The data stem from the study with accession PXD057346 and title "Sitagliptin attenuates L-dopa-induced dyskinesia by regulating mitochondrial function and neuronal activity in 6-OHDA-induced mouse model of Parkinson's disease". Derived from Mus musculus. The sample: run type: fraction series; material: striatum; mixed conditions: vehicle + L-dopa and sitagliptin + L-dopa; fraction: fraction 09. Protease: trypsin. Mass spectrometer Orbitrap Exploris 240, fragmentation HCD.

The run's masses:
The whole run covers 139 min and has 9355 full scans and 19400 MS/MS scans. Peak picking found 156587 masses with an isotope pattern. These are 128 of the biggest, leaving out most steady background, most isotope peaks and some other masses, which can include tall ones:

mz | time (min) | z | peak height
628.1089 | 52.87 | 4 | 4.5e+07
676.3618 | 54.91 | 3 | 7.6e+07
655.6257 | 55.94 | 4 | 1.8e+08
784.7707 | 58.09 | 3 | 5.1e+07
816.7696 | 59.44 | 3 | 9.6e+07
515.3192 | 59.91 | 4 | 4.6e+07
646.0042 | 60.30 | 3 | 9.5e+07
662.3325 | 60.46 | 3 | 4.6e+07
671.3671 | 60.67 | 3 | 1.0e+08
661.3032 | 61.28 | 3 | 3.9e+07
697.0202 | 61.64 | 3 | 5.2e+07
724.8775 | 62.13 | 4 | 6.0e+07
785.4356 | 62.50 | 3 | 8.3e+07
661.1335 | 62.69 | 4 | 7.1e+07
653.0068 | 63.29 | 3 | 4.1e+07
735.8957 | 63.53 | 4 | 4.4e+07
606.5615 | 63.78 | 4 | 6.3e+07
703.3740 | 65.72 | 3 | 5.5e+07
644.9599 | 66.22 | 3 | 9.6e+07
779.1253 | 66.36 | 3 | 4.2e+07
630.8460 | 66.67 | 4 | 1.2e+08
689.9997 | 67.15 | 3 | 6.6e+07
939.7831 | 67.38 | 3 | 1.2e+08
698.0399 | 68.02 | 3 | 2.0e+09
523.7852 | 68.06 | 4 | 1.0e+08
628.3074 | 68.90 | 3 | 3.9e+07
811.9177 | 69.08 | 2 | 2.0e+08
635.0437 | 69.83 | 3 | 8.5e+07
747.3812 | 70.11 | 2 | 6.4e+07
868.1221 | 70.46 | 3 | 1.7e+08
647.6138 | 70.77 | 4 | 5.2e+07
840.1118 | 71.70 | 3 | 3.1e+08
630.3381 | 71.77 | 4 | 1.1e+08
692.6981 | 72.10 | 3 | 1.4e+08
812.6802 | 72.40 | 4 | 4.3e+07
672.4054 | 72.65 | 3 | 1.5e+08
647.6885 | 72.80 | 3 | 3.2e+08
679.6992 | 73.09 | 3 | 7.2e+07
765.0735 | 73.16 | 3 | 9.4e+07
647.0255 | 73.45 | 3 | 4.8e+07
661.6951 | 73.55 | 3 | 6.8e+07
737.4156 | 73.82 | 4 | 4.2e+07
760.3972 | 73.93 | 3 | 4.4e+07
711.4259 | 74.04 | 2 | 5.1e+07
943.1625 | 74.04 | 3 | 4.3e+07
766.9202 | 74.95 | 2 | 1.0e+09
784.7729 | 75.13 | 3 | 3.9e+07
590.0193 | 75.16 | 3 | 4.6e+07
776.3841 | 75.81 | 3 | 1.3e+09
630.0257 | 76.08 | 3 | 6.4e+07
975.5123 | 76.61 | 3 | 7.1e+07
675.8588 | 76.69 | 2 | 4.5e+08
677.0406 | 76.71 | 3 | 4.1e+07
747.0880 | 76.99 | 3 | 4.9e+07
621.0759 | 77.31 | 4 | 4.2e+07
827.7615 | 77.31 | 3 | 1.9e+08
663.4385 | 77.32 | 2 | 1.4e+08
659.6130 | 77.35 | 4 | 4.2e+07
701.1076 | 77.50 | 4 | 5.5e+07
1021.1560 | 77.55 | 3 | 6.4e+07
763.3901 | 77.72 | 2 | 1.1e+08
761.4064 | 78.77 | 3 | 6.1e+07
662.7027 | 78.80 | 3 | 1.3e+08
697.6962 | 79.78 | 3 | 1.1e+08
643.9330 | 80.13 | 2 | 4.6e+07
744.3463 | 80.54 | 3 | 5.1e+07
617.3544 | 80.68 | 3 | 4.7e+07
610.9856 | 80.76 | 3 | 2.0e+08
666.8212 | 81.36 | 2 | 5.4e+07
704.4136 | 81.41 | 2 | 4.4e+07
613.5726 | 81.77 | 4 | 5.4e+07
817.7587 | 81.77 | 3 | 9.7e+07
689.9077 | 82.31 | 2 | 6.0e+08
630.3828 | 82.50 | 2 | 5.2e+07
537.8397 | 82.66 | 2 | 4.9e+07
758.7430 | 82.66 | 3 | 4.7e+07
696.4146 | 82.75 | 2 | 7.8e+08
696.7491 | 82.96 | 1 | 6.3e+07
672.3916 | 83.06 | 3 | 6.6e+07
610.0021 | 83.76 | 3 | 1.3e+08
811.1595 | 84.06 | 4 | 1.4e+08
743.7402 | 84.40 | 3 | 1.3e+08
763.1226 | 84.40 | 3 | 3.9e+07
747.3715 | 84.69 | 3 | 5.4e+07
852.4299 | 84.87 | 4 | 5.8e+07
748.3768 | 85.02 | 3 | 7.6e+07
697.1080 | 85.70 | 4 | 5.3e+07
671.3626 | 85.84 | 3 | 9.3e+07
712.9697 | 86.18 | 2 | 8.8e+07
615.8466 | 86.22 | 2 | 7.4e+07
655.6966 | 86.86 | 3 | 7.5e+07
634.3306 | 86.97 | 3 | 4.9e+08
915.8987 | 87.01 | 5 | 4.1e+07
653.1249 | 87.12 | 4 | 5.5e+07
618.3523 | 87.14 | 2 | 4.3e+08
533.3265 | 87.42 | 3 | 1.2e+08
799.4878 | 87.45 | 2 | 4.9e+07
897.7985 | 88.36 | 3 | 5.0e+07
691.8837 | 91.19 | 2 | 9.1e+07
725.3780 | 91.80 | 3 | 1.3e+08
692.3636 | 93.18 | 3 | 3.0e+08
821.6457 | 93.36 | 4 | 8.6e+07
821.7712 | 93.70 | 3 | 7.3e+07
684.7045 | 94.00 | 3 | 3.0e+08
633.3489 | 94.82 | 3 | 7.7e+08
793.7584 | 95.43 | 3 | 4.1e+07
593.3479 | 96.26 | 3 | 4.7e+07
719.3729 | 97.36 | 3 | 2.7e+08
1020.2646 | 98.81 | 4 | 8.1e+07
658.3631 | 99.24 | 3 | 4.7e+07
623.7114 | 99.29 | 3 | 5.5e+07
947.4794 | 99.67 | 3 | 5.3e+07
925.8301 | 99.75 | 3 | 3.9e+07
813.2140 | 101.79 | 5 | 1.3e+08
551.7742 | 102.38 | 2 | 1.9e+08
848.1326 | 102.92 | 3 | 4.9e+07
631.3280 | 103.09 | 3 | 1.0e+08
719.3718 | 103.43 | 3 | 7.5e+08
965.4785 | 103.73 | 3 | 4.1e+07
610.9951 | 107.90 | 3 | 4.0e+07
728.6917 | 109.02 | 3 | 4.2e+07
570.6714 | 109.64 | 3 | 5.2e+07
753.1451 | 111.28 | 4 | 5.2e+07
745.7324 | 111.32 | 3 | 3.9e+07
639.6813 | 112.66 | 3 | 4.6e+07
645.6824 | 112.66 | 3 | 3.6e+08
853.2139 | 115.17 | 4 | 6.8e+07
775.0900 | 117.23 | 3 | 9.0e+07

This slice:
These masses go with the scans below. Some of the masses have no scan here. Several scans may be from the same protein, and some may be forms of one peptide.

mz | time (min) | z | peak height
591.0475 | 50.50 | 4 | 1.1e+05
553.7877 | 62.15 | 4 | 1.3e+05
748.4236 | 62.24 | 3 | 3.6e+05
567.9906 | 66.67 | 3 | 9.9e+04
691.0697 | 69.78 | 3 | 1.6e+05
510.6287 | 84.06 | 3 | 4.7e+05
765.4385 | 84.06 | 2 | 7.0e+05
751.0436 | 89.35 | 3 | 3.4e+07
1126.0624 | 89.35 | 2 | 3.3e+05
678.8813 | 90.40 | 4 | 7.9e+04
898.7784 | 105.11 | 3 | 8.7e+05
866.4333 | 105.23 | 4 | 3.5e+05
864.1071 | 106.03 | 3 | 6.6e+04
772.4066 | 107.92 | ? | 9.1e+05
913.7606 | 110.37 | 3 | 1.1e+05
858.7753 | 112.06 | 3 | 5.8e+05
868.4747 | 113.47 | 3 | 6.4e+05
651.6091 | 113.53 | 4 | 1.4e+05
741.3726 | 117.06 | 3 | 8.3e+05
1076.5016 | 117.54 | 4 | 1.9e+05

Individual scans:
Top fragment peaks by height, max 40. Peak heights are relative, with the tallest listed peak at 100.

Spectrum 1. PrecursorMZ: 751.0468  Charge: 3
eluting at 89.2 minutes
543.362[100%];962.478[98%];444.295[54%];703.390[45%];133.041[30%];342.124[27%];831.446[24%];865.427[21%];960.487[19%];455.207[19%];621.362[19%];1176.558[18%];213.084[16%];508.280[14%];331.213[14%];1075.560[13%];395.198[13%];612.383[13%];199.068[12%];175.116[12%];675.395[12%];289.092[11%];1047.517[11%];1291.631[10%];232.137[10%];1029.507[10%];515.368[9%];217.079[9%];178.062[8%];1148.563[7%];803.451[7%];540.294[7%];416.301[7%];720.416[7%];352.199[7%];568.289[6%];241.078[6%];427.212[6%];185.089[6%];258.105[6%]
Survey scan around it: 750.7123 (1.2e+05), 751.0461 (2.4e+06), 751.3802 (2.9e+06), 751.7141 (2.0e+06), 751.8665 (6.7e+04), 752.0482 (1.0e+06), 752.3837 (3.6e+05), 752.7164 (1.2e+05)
Peak labels: Imm-C(cam) = 133.041; y(1) = 175.116; internal-PD-CO = 185.089; internal-ES-H2O = 199.068; internal-PD = 213.084; internal-ES = 217.079; y(2) = 232.137; internal-QE = 258.105; internal-C(cam)Q = 289.092; b(1) = 331.213; internal-PDE = 342.124; y(3) = 395.198; a(2) = 416.301; internal-SELP = 427.212; b(2) = 444.295; internal-ELPD = 455.207; y(4) = 508.280; a(3) = 515.368; b(3) = 543.362; internal-PDELL = 568.289; y(5) = 621.362; a(4) = 675.395; b(4) = 703.390; a(5) = 803.451; b(5) = 831.446; y(7) = 865.427; b(6) = 960.487; y(8) = 962.478; b(7)-H2O = 1029.507; b(7) = 1047.517; y(9) = 1075.560; a(8) = 1148.563; b(8) = 1176.558; y(11) = 1291.631
Possible identities:
1) (tmt)-TIVC(cam)QESELPDELLYGR (very high, 99%)
Source protein: LanC-like protein 2 (Lancl2, Q9JJK2)

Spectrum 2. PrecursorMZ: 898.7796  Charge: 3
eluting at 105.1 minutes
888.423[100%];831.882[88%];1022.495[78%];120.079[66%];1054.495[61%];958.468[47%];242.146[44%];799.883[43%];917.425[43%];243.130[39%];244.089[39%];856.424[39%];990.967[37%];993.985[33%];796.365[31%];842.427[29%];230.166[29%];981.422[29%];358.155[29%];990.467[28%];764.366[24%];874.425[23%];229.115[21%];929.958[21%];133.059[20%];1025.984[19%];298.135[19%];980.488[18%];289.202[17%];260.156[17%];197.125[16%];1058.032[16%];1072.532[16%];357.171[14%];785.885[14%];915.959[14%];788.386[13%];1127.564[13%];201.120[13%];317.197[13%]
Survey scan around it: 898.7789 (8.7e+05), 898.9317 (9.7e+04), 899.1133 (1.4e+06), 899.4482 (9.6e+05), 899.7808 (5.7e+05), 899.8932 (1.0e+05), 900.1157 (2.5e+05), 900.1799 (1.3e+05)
Peak labels: Imm-F = 120.079; internal-VE-CO = 201.120; internal-VE = 229.115; tag ion = 230.166; y(2)-H2O = 242.146; y(2)-NH3 = 243.130; internal-DQ = 244.089; y(2) = 260.156; a(1) = 289.202; b(1) = 317.197; y(3)-H2O = 357.171; y(3)-NH3 = 358.155; b(6)-CH4SO = 788.386; b(12)²⁺ = 796.365; b(13)²⁺ = 831.882; b(14)²⁺ = 888.423; b(7)-CH4SO = 917.425; b(7) = 981.422; b(16)²⁺ = 990.467; b(16)²⁺ iso1 = 990.967; b(17)²⁺ = 1025.984; b(18)²⁺ = 1054.495
Possible identities:
1) (tmt)-SM(ox)ATSEEPRVEEAIFGAGVLDQL (high, 90%)
Source protein: Protein ENTREP2 (Entrep2, Q6A044)

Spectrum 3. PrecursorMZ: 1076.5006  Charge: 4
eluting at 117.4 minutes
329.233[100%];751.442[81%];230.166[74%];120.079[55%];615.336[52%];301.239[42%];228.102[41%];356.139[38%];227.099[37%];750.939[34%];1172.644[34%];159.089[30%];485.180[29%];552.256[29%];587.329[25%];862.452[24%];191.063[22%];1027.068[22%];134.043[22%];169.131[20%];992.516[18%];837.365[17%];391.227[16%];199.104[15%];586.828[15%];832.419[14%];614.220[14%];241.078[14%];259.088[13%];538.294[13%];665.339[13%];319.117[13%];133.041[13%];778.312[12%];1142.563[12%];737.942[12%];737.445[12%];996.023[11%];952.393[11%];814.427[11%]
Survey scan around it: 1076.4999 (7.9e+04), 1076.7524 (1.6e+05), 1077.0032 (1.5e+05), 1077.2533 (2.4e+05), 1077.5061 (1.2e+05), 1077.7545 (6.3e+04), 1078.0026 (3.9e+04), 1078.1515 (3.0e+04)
Peak labels: Imm-F = 120.079; y(1) = 134.043; Imm-W = 159.089; y(2) = 191.063; a(1) = 301.239; b(1) = 329.233; b(9)²⁺ = 750.939
Possible identities:
1) (tmt)-VPPPVFYNK(tmt)PPEIDITC(cam)WDADPVPEEEEGFEGGD (low, 60%)
Source protein: Drebrin (Dbn1, Q9QXS6), if the peptide is right

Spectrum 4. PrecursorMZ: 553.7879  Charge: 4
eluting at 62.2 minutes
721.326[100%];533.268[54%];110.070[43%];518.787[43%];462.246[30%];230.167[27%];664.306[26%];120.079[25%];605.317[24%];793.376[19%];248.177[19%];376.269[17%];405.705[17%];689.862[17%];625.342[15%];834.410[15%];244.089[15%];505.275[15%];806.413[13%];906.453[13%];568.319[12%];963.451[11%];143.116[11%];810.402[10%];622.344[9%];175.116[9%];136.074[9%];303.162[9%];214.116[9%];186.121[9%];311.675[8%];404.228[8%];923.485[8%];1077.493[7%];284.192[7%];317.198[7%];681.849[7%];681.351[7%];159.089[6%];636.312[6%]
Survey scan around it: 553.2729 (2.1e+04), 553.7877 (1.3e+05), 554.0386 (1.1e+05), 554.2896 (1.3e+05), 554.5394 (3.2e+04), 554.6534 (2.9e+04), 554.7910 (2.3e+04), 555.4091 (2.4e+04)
Peak labels: Imm-H = 110.070; y(1) = 175.116; internal-NV-CO = 186.121; internal-NV = 214.116; tag ion = 230.167; internal-EN = 244.089; internal-ILG = 284.192; y(5)-NH3²⁺ = 303.162; y(5)²⁺ = 311.675; b(1) = 317.198; b(2) = 404.228; y(7)²⁺ = 405.705; y(8)²⁺ = 462.246; a(3) = 505.275; y(9)²⁺ = 518.787; b(3) = 533.268; y(10)²⁺ = 568.319; y(5)-NH3 = 605.317; y(5) = 622.344; y(11)²⁺ = 625.342; a(4) = 636.312; b(4) = 664.306; y(12)-NH3²⁺ = 681.351; y(12)-NH3²⁺ iso1 = 681.849; y(12)²⁺ = 689.862; b(5) = 721.326; y(7)-NH3 = 793.376; a(6) = 806.413; y(7) = 810.402; b(6) = 834.410; y(8)-NH3 = 906.453; y(8) = 923.485; b(7) = 963.451; b(8) = 1077.493
Possible identities:
1) (tmt)-SSEMGIENVILGMPHRGR (very high, 99%)
Source protein: 2-oxoglutarate dehydrogenase-like, mitochondrial (Ogdhl, E9Q7L0)

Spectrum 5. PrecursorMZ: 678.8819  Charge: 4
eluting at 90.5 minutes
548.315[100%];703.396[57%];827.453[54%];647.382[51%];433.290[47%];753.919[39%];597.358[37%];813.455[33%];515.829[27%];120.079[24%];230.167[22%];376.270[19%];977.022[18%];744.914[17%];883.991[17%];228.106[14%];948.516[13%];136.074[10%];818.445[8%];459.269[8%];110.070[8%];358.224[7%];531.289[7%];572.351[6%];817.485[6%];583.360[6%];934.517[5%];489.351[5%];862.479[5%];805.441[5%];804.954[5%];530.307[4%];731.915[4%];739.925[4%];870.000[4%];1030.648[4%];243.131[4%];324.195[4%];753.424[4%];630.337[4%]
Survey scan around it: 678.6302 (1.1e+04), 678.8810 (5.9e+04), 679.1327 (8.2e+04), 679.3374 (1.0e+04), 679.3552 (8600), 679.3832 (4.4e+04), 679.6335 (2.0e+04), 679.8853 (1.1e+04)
Peak labels: Imm-F = 120.079; Imm-Y = 136.074; tag ion = 230.167; internal-LE = 243.131; y(4)²⁺ = 324.195; b(1) = 358.224; y(1) = 376.270; y(2) = 433.290; b(2) = 459.269; b(5)²⁺ = 515.829; y(8)²⁺ = 530.307; y(3)-NH3 = 531.289; y(3) = 548.315; b(3) = 572.351; b(6)²⁺ = 597.358; y(4) = 647.382; b(8)²⁺ = 703.396; b(9)-H2O²⁺ = 744.914; b(9)²⁺ = 753.919; y(6) = 817.485; b(10)-H2O²⁺ = 818.445; b(10)²⁺ = 827.453; b(11)²⁺ = 883.991; b(12)²⁺ = 948.516; b(13)²⁺ = 977.022; b(5) = 1030.648
Possible identities:
1) (tmt)-QTLTK(tmt)YPDTFLEGIVN(deam)GK(tmt) (very high, 99%)
Source protein: BTB/POZ domain-containing protein KCTD4 (Kctd4, Q9D7X1)

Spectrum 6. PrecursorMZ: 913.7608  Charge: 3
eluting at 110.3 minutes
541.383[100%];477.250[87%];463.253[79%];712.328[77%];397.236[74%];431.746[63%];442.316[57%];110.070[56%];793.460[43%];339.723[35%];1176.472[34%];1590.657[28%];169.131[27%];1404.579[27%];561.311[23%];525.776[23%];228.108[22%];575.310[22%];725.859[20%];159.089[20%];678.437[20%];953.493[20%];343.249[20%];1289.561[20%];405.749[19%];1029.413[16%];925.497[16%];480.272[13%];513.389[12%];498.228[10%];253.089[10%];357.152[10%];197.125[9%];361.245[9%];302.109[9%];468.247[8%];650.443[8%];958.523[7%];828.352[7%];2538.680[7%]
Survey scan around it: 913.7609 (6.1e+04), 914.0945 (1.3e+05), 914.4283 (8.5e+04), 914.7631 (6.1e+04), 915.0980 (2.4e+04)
Peak labels: Imm-H = 110.070; Imm-W = 159.089; internal-PV-CO = 169.131; internal-PV = 197.125; internal-HD = 253.089; internal-WD = 302.109; b(4)²⁺ = 339.723; b(1) = 343.249; internal-C(cam)PV = 357.152; b(5)²⁺ = 397.236; b(2) = 442.316; b(6)-H2O²⁺ = 468.247; b(6)²⁺ = 477.250; internal-PVWD = 498.228; a(3) = 513.389; b(7)²⁺ = 525.776; b(3) = 541.383; b(8)²⁺ = 575.310; a(4) = 650.443; b(4) = 678.437; y(5) = 712.328; b(10)²⁺ = 725.859; b(5) = 793.460; a(6) = 925.497; b(6) = 953.493; y(8) = 1029.413; y(9) = 1176.472; y(10) = 1289.561; y(11) = 1404.579; y(12) = 1590.657
Possible identities:
1) (tmt)-LVVHDC(cam)PVWDIFDSDWYTSR (very high, 99%)
Source protein: Rho-related BTB domain-containing protein 3 (Rhobtb3, Q9CTN4)

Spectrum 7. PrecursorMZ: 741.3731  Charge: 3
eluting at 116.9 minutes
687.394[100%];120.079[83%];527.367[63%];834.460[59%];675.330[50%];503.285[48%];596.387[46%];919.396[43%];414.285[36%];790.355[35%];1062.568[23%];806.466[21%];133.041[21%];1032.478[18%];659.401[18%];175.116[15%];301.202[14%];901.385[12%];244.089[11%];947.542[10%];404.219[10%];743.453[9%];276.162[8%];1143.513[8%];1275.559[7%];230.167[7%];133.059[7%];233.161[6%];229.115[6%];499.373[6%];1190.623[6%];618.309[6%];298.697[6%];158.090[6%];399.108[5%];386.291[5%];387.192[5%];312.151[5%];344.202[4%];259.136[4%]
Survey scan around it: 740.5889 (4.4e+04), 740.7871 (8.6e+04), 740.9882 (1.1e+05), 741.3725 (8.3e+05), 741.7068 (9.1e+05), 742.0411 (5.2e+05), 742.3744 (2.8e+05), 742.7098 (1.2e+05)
Peak labels: Imm-F = 120.079; Imm-C(cam) = 133.041; y(1)-NH3 = 158.090; y(1) = 175.116; internal-LD = 229.115; tag ion = 230.167; internal-DQ = 244.089; y(2)-NH3 = 259.136; y(2) = 276.162; b(1) = 301.202; a(2) = 386.291; y(3)-NH3 = 387.192; y(3) = 404.219; b(2) = 414.285; a(3) = 499.373; y(4) = 503.285; b(3) = 527.367; y(5) = 618.309; a(4) = 659.401; y(6) = 675.330; b(4) = 687.394; y(7) = 790.355; a(5) = 806.466; b(5) = 834.460; y(8)-H2O = 901.385; y(8) = 919.396; b(6) = 947.542; y(9) = 1032.478; b(7) = 1062.568; y(10)-NH3 = 1143.513; b(8) = 1190.623; y(11) = 1275.559
Possible identities:
1) (tmt)-ALLC(cam)FLDQLEDGDVQTR (very high, 99%)
Source protein: Rho family-interacting cell polarization regulator 1 (Ripor1, Q68FE6)

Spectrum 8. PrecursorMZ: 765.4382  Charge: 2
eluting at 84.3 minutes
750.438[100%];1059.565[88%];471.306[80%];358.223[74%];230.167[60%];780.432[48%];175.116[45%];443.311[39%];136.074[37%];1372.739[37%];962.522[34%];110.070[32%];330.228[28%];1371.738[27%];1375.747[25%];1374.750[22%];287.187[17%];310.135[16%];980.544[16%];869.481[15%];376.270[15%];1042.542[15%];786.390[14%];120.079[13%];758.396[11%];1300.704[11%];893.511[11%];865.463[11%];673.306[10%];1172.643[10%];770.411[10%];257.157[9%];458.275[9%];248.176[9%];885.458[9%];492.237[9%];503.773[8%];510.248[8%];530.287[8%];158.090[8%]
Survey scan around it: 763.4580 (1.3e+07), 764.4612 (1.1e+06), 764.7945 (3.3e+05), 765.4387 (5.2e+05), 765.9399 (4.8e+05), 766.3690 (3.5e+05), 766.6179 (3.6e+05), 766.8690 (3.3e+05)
Peak labels: Imm-Y = 136.074; y(1)-NH3 = 158.090; y(1) = 175.116; tag ion = 230.167; y(2)-NH3 = 257.157; b(1) = 287.187; internal-PPD = 310.135; a(2) = 330.228; b(2) = 358.223; a(3) = 443.311; b(3) = 471.306; internal-PPDLS = 510.248; y(9)²⁺ = 530.287; internal-PPDLSY = 673.306; y(6) = 750.438; b(6) = 780.432; y(7) = 865.463; b(7) = 893.511; y(8) = 962.522; b(8) = 980.544; y(9)-NH3 = 1042.542; y(9) = 1059.565; y(10) = 1172.643
Possible identities:
1) (tmt)-GALPPDLSYIVR (very high, 99%)
Source protein: Cytochrome c1, heme protein, mitochondrial (Cyc1, Q9D0M3)

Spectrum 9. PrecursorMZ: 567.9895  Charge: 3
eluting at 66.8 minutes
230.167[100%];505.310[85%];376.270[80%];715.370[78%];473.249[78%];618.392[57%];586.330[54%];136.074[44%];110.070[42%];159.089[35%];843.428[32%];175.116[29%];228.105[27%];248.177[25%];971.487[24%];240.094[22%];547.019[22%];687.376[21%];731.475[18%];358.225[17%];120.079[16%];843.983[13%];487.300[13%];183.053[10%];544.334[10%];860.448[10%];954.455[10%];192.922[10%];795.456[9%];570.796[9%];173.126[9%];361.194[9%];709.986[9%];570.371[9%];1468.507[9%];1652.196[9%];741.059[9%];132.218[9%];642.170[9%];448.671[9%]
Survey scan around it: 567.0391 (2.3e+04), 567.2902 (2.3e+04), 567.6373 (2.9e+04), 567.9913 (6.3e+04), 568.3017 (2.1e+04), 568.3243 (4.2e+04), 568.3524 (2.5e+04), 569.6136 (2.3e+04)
Peak labels: tag ion = 230.167; b(1) = 358.225; y(1) = 376.270; b(2) = 473.249; y(2)-H2O = 487.300; y(2) = 505.310; b(3) = 586.330; y(3) = 618.392; a(4) = 687.376; b(4) = 715.370; y(4) = 731.475; b(5) = 843.428; b(6)-NH3 = 954.455; b(6) = 971.487
Possible identities:
1) (tmt)-QDLEQQLIEK(tmt) (very high, 99%)
Source protein: Golgin subfamily A member 1 (Golga1, Q9CW79)

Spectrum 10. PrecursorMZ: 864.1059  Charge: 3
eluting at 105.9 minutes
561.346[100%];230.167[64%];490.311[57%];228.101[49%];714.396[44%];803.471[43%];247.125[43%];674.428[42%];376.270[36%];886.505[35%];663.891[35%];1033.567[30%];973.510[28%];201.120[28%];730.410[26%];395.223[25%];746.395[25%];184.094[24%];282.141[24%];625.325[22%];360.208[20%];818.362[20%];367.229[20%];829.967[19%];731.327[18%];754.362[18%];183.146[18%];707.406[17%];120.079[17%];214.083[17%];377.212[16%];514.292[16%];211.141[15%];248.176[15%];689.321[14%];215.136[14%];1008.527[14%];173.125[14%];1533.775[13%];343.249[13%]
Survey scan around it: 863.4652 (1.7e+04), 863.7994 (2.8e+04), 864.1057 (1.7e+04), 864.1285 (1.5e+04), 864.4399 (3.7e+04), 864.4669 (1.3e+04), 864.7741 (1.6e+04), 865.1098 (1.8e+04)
Peak labels: Imm-F = 120.079; a(2) = 173.125; b(2) = 201.120; tag ion = 230.167; internal-PPS = 282.141; y(1) = 376.270; internal-LPPS = 395.223; y(2) = 490.311; y(3) = 561.346; y(4) = 674.428; internal-PPSIFM(ox) = 689.321; y(11)-CH4SO²⁺ = 714.396; b(6) = 731.327; y(11)²⁺ = 746.395; y(5) = 803.471; b(7) = 818.362; y(6)-CH4SO = 886.505; y(7)-CH4SO = 1033.567
Possible identities:
1) SLIEQC(cam)SAPLPPSIFM(ox)ELANK(tmt) (high, 90%)
Source protein: Farnesyl pyrophosphate synthase (Fdps, Q920E5)

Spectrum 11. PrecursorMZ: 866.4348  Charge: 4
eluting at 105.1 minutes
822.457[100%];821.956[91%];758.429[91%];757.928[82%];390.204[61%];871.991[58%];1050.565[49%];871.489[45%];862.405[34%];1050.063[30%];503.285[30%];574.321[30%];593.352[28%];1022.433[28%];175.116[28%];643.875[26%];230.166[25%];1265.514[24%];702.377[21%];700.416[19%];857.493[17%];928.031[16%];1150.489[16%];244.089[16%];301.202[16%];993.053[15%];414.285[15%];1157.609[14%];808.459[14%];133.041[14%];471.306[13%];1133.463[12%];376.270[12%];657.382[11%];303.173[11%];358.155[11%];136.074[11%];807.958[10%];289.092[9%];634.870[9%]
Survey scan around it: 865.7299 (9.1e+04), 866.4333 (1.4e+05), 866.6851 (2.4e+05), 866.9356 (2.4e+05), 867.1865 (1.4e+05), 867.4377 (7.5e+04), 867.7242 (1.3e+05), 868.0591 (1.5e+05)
Peak labels: Imm-C(cam) = 133.041; y(1) = 175.116; tag ion = 230.166; internal-DQ = 244.089; internal-QC(cam) = 289.092; b(1) = 301.202; y(2) = 303.173; internal-LED = 358.155; y(3) = 390.204; b(2) = 414.285; b(3) = 471.306; y(4) = 503.285; y(5) = 574.321; b(7)²⁺ = 593.352; b(8)-H2O²⁺ = 634.870; b(8)²⁺ = 643.875; b(4) = 657.382; b(9)²⁺ = 700.416; y(6) = 702.377; b(10)²⁺ = 757.928; b(10)²⁺ iso1 = 758.429; b(11)²⁺ = 821.956; b(11)²⁺ iso1 = 822.457; y(7) = 862.405; b(12)²⁺ = 871.489; b(12)²⁺ iso1 = 871.991; b(13)²⁺ = 928.031; y(8) = 1022.433; b(15)²⁺ = 1050.063; b(15)²⁺ iso1 = 1050.565; y(9)-NH3 = 1133.463; y(9) = 1150.489; y(10) = 1265.514
Possible identities:
1) (tmt)-AIGWGNK(tmt)TLDQVLEDVDQC(cam)C(cam)QALSQR (very high, 99%)
Source protein: Metaxin-2 (Mtx2, O88441)

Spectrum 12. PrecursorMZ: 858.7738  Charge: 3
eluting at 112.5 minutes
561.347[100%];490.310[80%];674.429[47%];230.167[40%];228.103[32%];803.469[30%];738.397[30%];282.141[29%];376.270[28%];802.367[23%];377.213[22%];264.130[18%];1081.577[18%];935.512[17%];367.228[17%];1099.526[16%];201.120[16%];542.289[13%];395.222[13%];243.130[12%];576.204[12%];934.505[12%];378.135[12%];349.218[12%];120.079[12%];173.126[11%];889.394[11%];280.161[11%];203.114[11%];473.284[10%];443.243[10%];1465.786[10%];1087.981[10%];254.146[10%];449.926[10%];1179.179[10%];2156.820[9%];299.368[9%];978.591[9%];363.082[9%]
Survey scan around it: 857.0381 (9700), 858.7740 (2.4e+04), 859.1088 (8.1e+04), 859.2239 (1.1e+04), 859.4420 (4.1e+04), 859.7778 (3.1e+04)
Compared with scan 10, the neutral mass is about 16.00 Da lighter. The peaks in common include that scan's b(2), y(1), y(2), y(3), y(4) and y(5). Moved by the same mass, divided by the ion's charge: scan 10's y(11)²⁺ to 738.397.
Peak labels: Imm-F = 120.079; a(2) = 173.126; b(2) = 201.120; tag ion = 230.167; internal-IE = 243.130; internal-PPS-H2O = 264.130; internal-PPS = 282.141; y(1) = 376.270; internal-LPPS = 395.222; b(4) = 443.243; y(2)-NH3 = 473.284; y(2) = 490.310; internal-PPSIF = 542.289; y(3) = 561.347; y(4) = 674.429; y(11)²⁺ = 738.397; y(5) = 803.469; b(8) = 889.394; y(6) = 934.505; y(7) = 1081.577; b(10) = 1099.526
Possible identities:
1) SLIEQC(cam)SAPLPPSIFMELANK(tmt) (very high, 99%)
Source protein: Farnesyl pyrophosphate synthase (Fdps, Q920E5)

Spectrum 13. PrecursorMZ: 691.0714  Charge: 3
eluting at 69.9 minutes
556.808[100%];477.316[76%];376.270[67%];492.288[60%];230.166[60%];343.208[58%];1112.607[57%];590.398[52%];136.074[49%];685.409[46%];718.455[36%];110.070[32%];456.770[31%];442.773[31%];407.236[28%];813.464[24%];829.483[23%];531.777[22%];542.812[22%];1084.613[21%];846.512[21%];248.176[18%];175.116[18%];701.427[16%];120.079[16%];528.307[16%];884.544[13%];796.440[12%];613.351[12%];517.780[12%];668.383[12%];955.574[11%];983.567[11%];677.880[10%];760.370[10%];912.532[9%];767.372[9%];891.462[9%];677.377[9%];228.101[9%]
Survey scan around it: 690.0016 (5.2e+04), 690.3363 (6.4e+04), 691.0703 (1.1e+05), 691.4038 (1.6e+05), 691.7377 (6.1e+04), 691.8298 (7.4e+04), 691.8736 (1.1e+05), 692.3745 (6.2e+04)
Peak labels: tag ion = 230.166; b(4)²⁺ = 343.208; y(1) = 376.270; b(5)²⁺ = 407.236; b(6)²⁺ = 456.770; y(2) = 477.316; b(7)²⁺ = 492.288; b(8)²⁺ = 556.808; y(3) = 590.398; b(9)²⁺ = 613.351; b(4)-NH3 = 668.383; b(10)²⁺ = 677.377; b(10)²⁺ iso1 = 677.880; b(4) = 685.409; y(4)-NH3 = 701.427; y(4) = 718.455; b(5)-NH3 = 796.440; b(5) = 813.464; y(5)-NH3 = 829.483; y(5) = 846.512; a(6) = 884.544; b(6) = 912.532; a(7) = 955.574; b(7) = 983.567; a(8) = 1084.613; b(8) = 1112.607
Possible identities:
1) (tmt)-RLADQVAEIQQLTK(tmt) (very high, 99%)
Source protein: Rho guanine nucleotide exchange factor 10-like protein (Arhgef10l, A2AWP8)

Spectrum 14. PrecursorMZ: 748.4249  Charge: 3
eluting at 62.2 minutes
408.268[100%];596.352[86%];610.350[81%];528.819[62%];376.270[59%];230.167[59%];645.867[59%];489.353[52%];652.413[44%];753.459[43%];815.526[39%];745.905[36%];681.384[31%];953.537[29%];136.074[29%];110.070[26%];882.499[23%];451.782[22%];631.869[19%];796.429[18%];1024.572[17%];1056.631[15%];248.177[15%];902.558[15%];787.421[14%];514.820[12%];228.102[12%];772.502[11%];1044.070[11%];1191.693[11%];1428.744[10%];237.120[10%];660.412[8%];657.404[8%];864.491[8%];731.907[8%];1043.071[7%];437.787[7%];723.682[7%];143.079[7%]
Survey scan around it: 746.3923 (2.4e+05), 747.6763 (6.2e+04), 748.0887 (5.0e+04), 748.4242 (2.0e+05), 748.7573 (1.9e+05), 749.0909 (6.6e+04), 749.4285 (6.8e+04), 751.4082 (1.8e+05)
Peak labels: Imm-Y = 136.074; internal-AA = 143.079; tag ion = 230.167; y(1) = 376.270; b(3)²⁺ = 408.268; b(4)²⁺ = 451.782; y(2) = 489.353; b(6)²⁺ = 528.819; b(7)²⁺ = 610.350; b(8)²⁺ = 645.867; y(3) = 652.413; b(9)²⁺ = 681.384; b(10)²⁺ = 745.905; y(4) = 753.459; b(11)-H2O²⁺ = 787.421; b(11)²⁺ = 796.429; b(3) = 815.526; y(5)-H2O = 864.491; y(5) = 882.499; b(4) = 902.558; y(6) = 953.537; y(7) = 1024.572; b(6) = 1056.631; y(11) = 1428.744
Possible identities:
1) (tmt)-K(tmt)LDSPGYAAETYLK(tmt) (very high, 99%)
Source protein: Intraflagellar transport protein 122 homolog (Ift122, Q6NWV3)

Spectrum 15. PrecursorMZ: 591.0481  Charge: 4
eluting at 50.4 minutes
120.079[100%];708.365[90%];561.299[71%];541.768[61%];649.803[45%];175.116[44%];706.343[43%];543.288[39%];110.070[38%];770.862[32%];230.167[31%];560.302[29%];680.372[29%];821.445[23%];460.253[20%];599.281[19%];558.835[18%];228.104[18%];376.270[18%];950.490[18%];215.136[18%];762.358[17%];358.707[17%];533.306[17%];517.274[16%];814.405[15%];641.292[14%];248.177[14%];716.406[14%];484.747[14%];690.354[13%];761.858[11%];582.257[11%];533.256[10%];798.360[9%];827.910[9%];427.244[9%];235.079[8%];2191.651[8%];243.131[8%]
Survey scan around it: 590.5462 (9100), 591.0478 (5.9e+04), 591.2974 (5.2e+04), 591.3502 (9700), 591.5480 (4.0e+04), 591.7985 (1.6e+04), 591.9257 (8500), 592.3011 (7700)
Peak labels: Imm-H = 110.070; Imm-F = 120.079; y(1) = 175.116; internal-IT = 215.136; tag ion = 230.167; internal-LE = 243.131; y(6)²⁺ = 358.707; b(2) = 460.253; y(8)²⁺ = 484.747; y(9)-NH3²⁺ = 533.256; a(3) = 533.306; y(9)²⁺ = 541.768; b(3)-H2O = 543.288; y(5) = 560.302; b(3) = 561.299; y(10)²⁺ = 599.281; y(11)-NH3²⁺ = 641.292; y(11)²⁺ = 649.803; a(4) = 680.372; b(4)-H2O = 690.354; y(12)²⁺ = 706.343; b(4) = 708.365; y(6) = 716.406; y(13)-H2O²⁺ = 761.858; y(13)-NH3²⁺ = 762.358; y(13)²⁺ = 770.862; y(7)-NH3 = 814.405; b(5) = 821.445; b(6) = 950.490
Possible identities:
1) (tmt)-ETTFLEITDNHDRSQGLR (very high, 99%)
Source protein: BTB/POZ domain-containing protein KCTD4 (Kctd4, Q9D7X1)

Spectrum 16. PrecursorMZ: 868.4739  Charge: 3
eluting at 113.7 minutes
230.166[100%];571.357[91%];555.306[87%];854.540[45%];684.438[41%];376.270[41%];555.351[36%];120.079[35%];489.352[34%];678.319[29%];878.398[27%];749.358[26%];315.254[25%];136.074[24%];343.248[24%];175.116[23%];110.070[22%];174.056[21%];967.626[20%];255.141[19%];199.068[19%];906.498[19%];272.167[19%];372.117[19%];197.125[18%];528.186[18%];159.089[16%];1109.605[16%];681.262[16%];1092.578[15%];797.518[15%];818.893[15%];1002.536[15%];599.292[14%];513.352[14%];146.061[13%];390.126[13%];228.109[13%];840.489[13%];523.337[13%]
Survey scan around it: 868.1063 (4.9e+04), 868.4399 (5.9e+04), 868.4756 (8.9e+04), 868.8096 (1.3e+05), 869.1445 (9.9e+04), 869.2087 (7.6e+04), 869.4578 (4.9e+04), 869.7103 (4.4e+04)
Peak labels: Imm-W = 159.089; y(1) = 175.116; tag ion = 230.166; y(2)-NH3 = 255.141; y(2) = 272.167; a(1) = 315.254; b(1) = 343.248; internal-PGEED = 528.186; y(9)²⁺ = 555.306; y(5) = 555.351; b(3) = 571.357; b(4) = 684.438; b(5) = 797.518; y(14)²⁺ = 818.893; b(6) = 854.540; y(8)-NH3 = 906.498; b(7) = 967.626; y(9)-NH3 = 1092.578; y(9) = 1109.605
Possible identities:
1) (tmt)-ILDIIGLPGEEDWPRDVALPR (very high, 99%)
Source protein: Cyclin-dependent kinase 6 (Cdk6, Q64261)

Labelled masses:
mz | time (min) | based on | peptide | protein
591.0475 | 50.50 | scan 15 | (tmt)-ETTFLEITDNHDRSQGLR | Kctd4
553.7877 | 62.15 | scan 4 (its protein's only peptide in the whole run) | (tmt)-SSEMGIENVILGMPHRGR | Ogdhl (rests on one peptide)
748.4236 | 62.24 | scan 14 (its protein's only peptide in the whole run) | (tmt)-K(tmt)LDSPGYAAETYLK(tmt) | Ift122 (rests on one peptide)
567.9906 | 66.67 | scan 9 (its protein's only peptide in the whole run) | (tmt)-QDLEQQLIEK(tmt) | Golga1 (rests on one peptide)
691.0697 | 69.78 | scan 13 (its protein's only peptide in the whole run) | (tmt)-RLADQVAEIQQLTK(tmt) | Arhgef10l (rests on one peptide)
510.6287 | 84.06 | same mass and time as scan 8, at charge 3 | (tmt)-GALPPDLSYIVR | Cyc1
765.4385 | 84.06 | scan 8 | (tmt)-GALPPDLSYIVR | Cyc1
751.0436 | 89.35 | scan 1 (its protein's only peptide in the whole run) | (tmt)-TIVC(cam)QESELPDELLYGR | Lancl2 (rests on one peptide)
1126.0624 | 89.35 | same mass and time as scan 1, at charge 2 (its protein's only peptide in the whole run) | (tmt)-TIVC(cam)QESELPDELLYGR | Lancl2 (rests on one peptide)
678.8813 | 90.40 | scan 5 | (tmt)-QTLTK(tmt)YPDTFLEGIVN(deam)GK(tmt) | Kctd4
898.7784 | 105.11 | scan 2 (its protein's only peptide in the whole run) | (tmt)-SM(ox)ATSEEPRVEEAIFGAGVLDQL | Entrep2 (rests on one peptide)
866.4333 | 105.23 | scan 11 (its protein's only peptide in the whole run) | (tmt)-AIGWGNK(tmt)TLDQVLEDVDQC(cam)C(cam)QALSQR | Mtx2 (rests on one peptide)
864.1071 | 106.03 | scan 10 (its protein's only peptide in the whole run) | SLIEQC(cam)SAPLPPSIFM(ox)ELANK(tmt) | Fdps (rests on one peptide)
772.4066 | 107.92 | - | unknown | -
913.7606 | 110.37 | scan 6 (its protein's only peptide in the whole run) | (tmt)-LVVHDC(cam)PVWDIFDSDWYTSR | Rhobtb3 (rests on one peptide)
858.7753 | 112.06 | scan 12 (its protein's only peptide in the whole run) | SLIEQC(cam)SAPLPPSIFMELANK(tmt) | Fdps (rests on one peptide)
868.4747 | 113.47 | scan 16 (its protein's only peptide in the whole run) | (tmt)-ILDIIGLPGEEDWPRDVALPR | Cdk6 (rests on one peptide)
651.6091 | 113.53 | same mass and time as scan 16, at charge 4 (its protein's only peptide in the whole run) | (tmt)-ILDIIGLPGEEDWPRDVALPR | Cdk6 (rests on one peptide)
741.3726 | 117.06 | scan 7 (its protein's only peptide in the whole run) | (tmt)-ALLC(cam)FLDQLEDGDVQTR | Ripor1 (rests on one peptide)
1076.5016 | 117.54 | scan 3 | (tmt)-VPPPVFYNK(tmt)PPEIDITC(cam)WDADPVPEEEEGFEGGD (uncertain) | Dbn1, if the peptide is right

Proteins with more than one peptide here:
- Scans 5 and 15: 2 peptides of BTB/POZ domain-containing protein KCTD4 (Kctd4, Q9D7X1). These scans cover residues 49-66 and 139-156 of its 259 residues.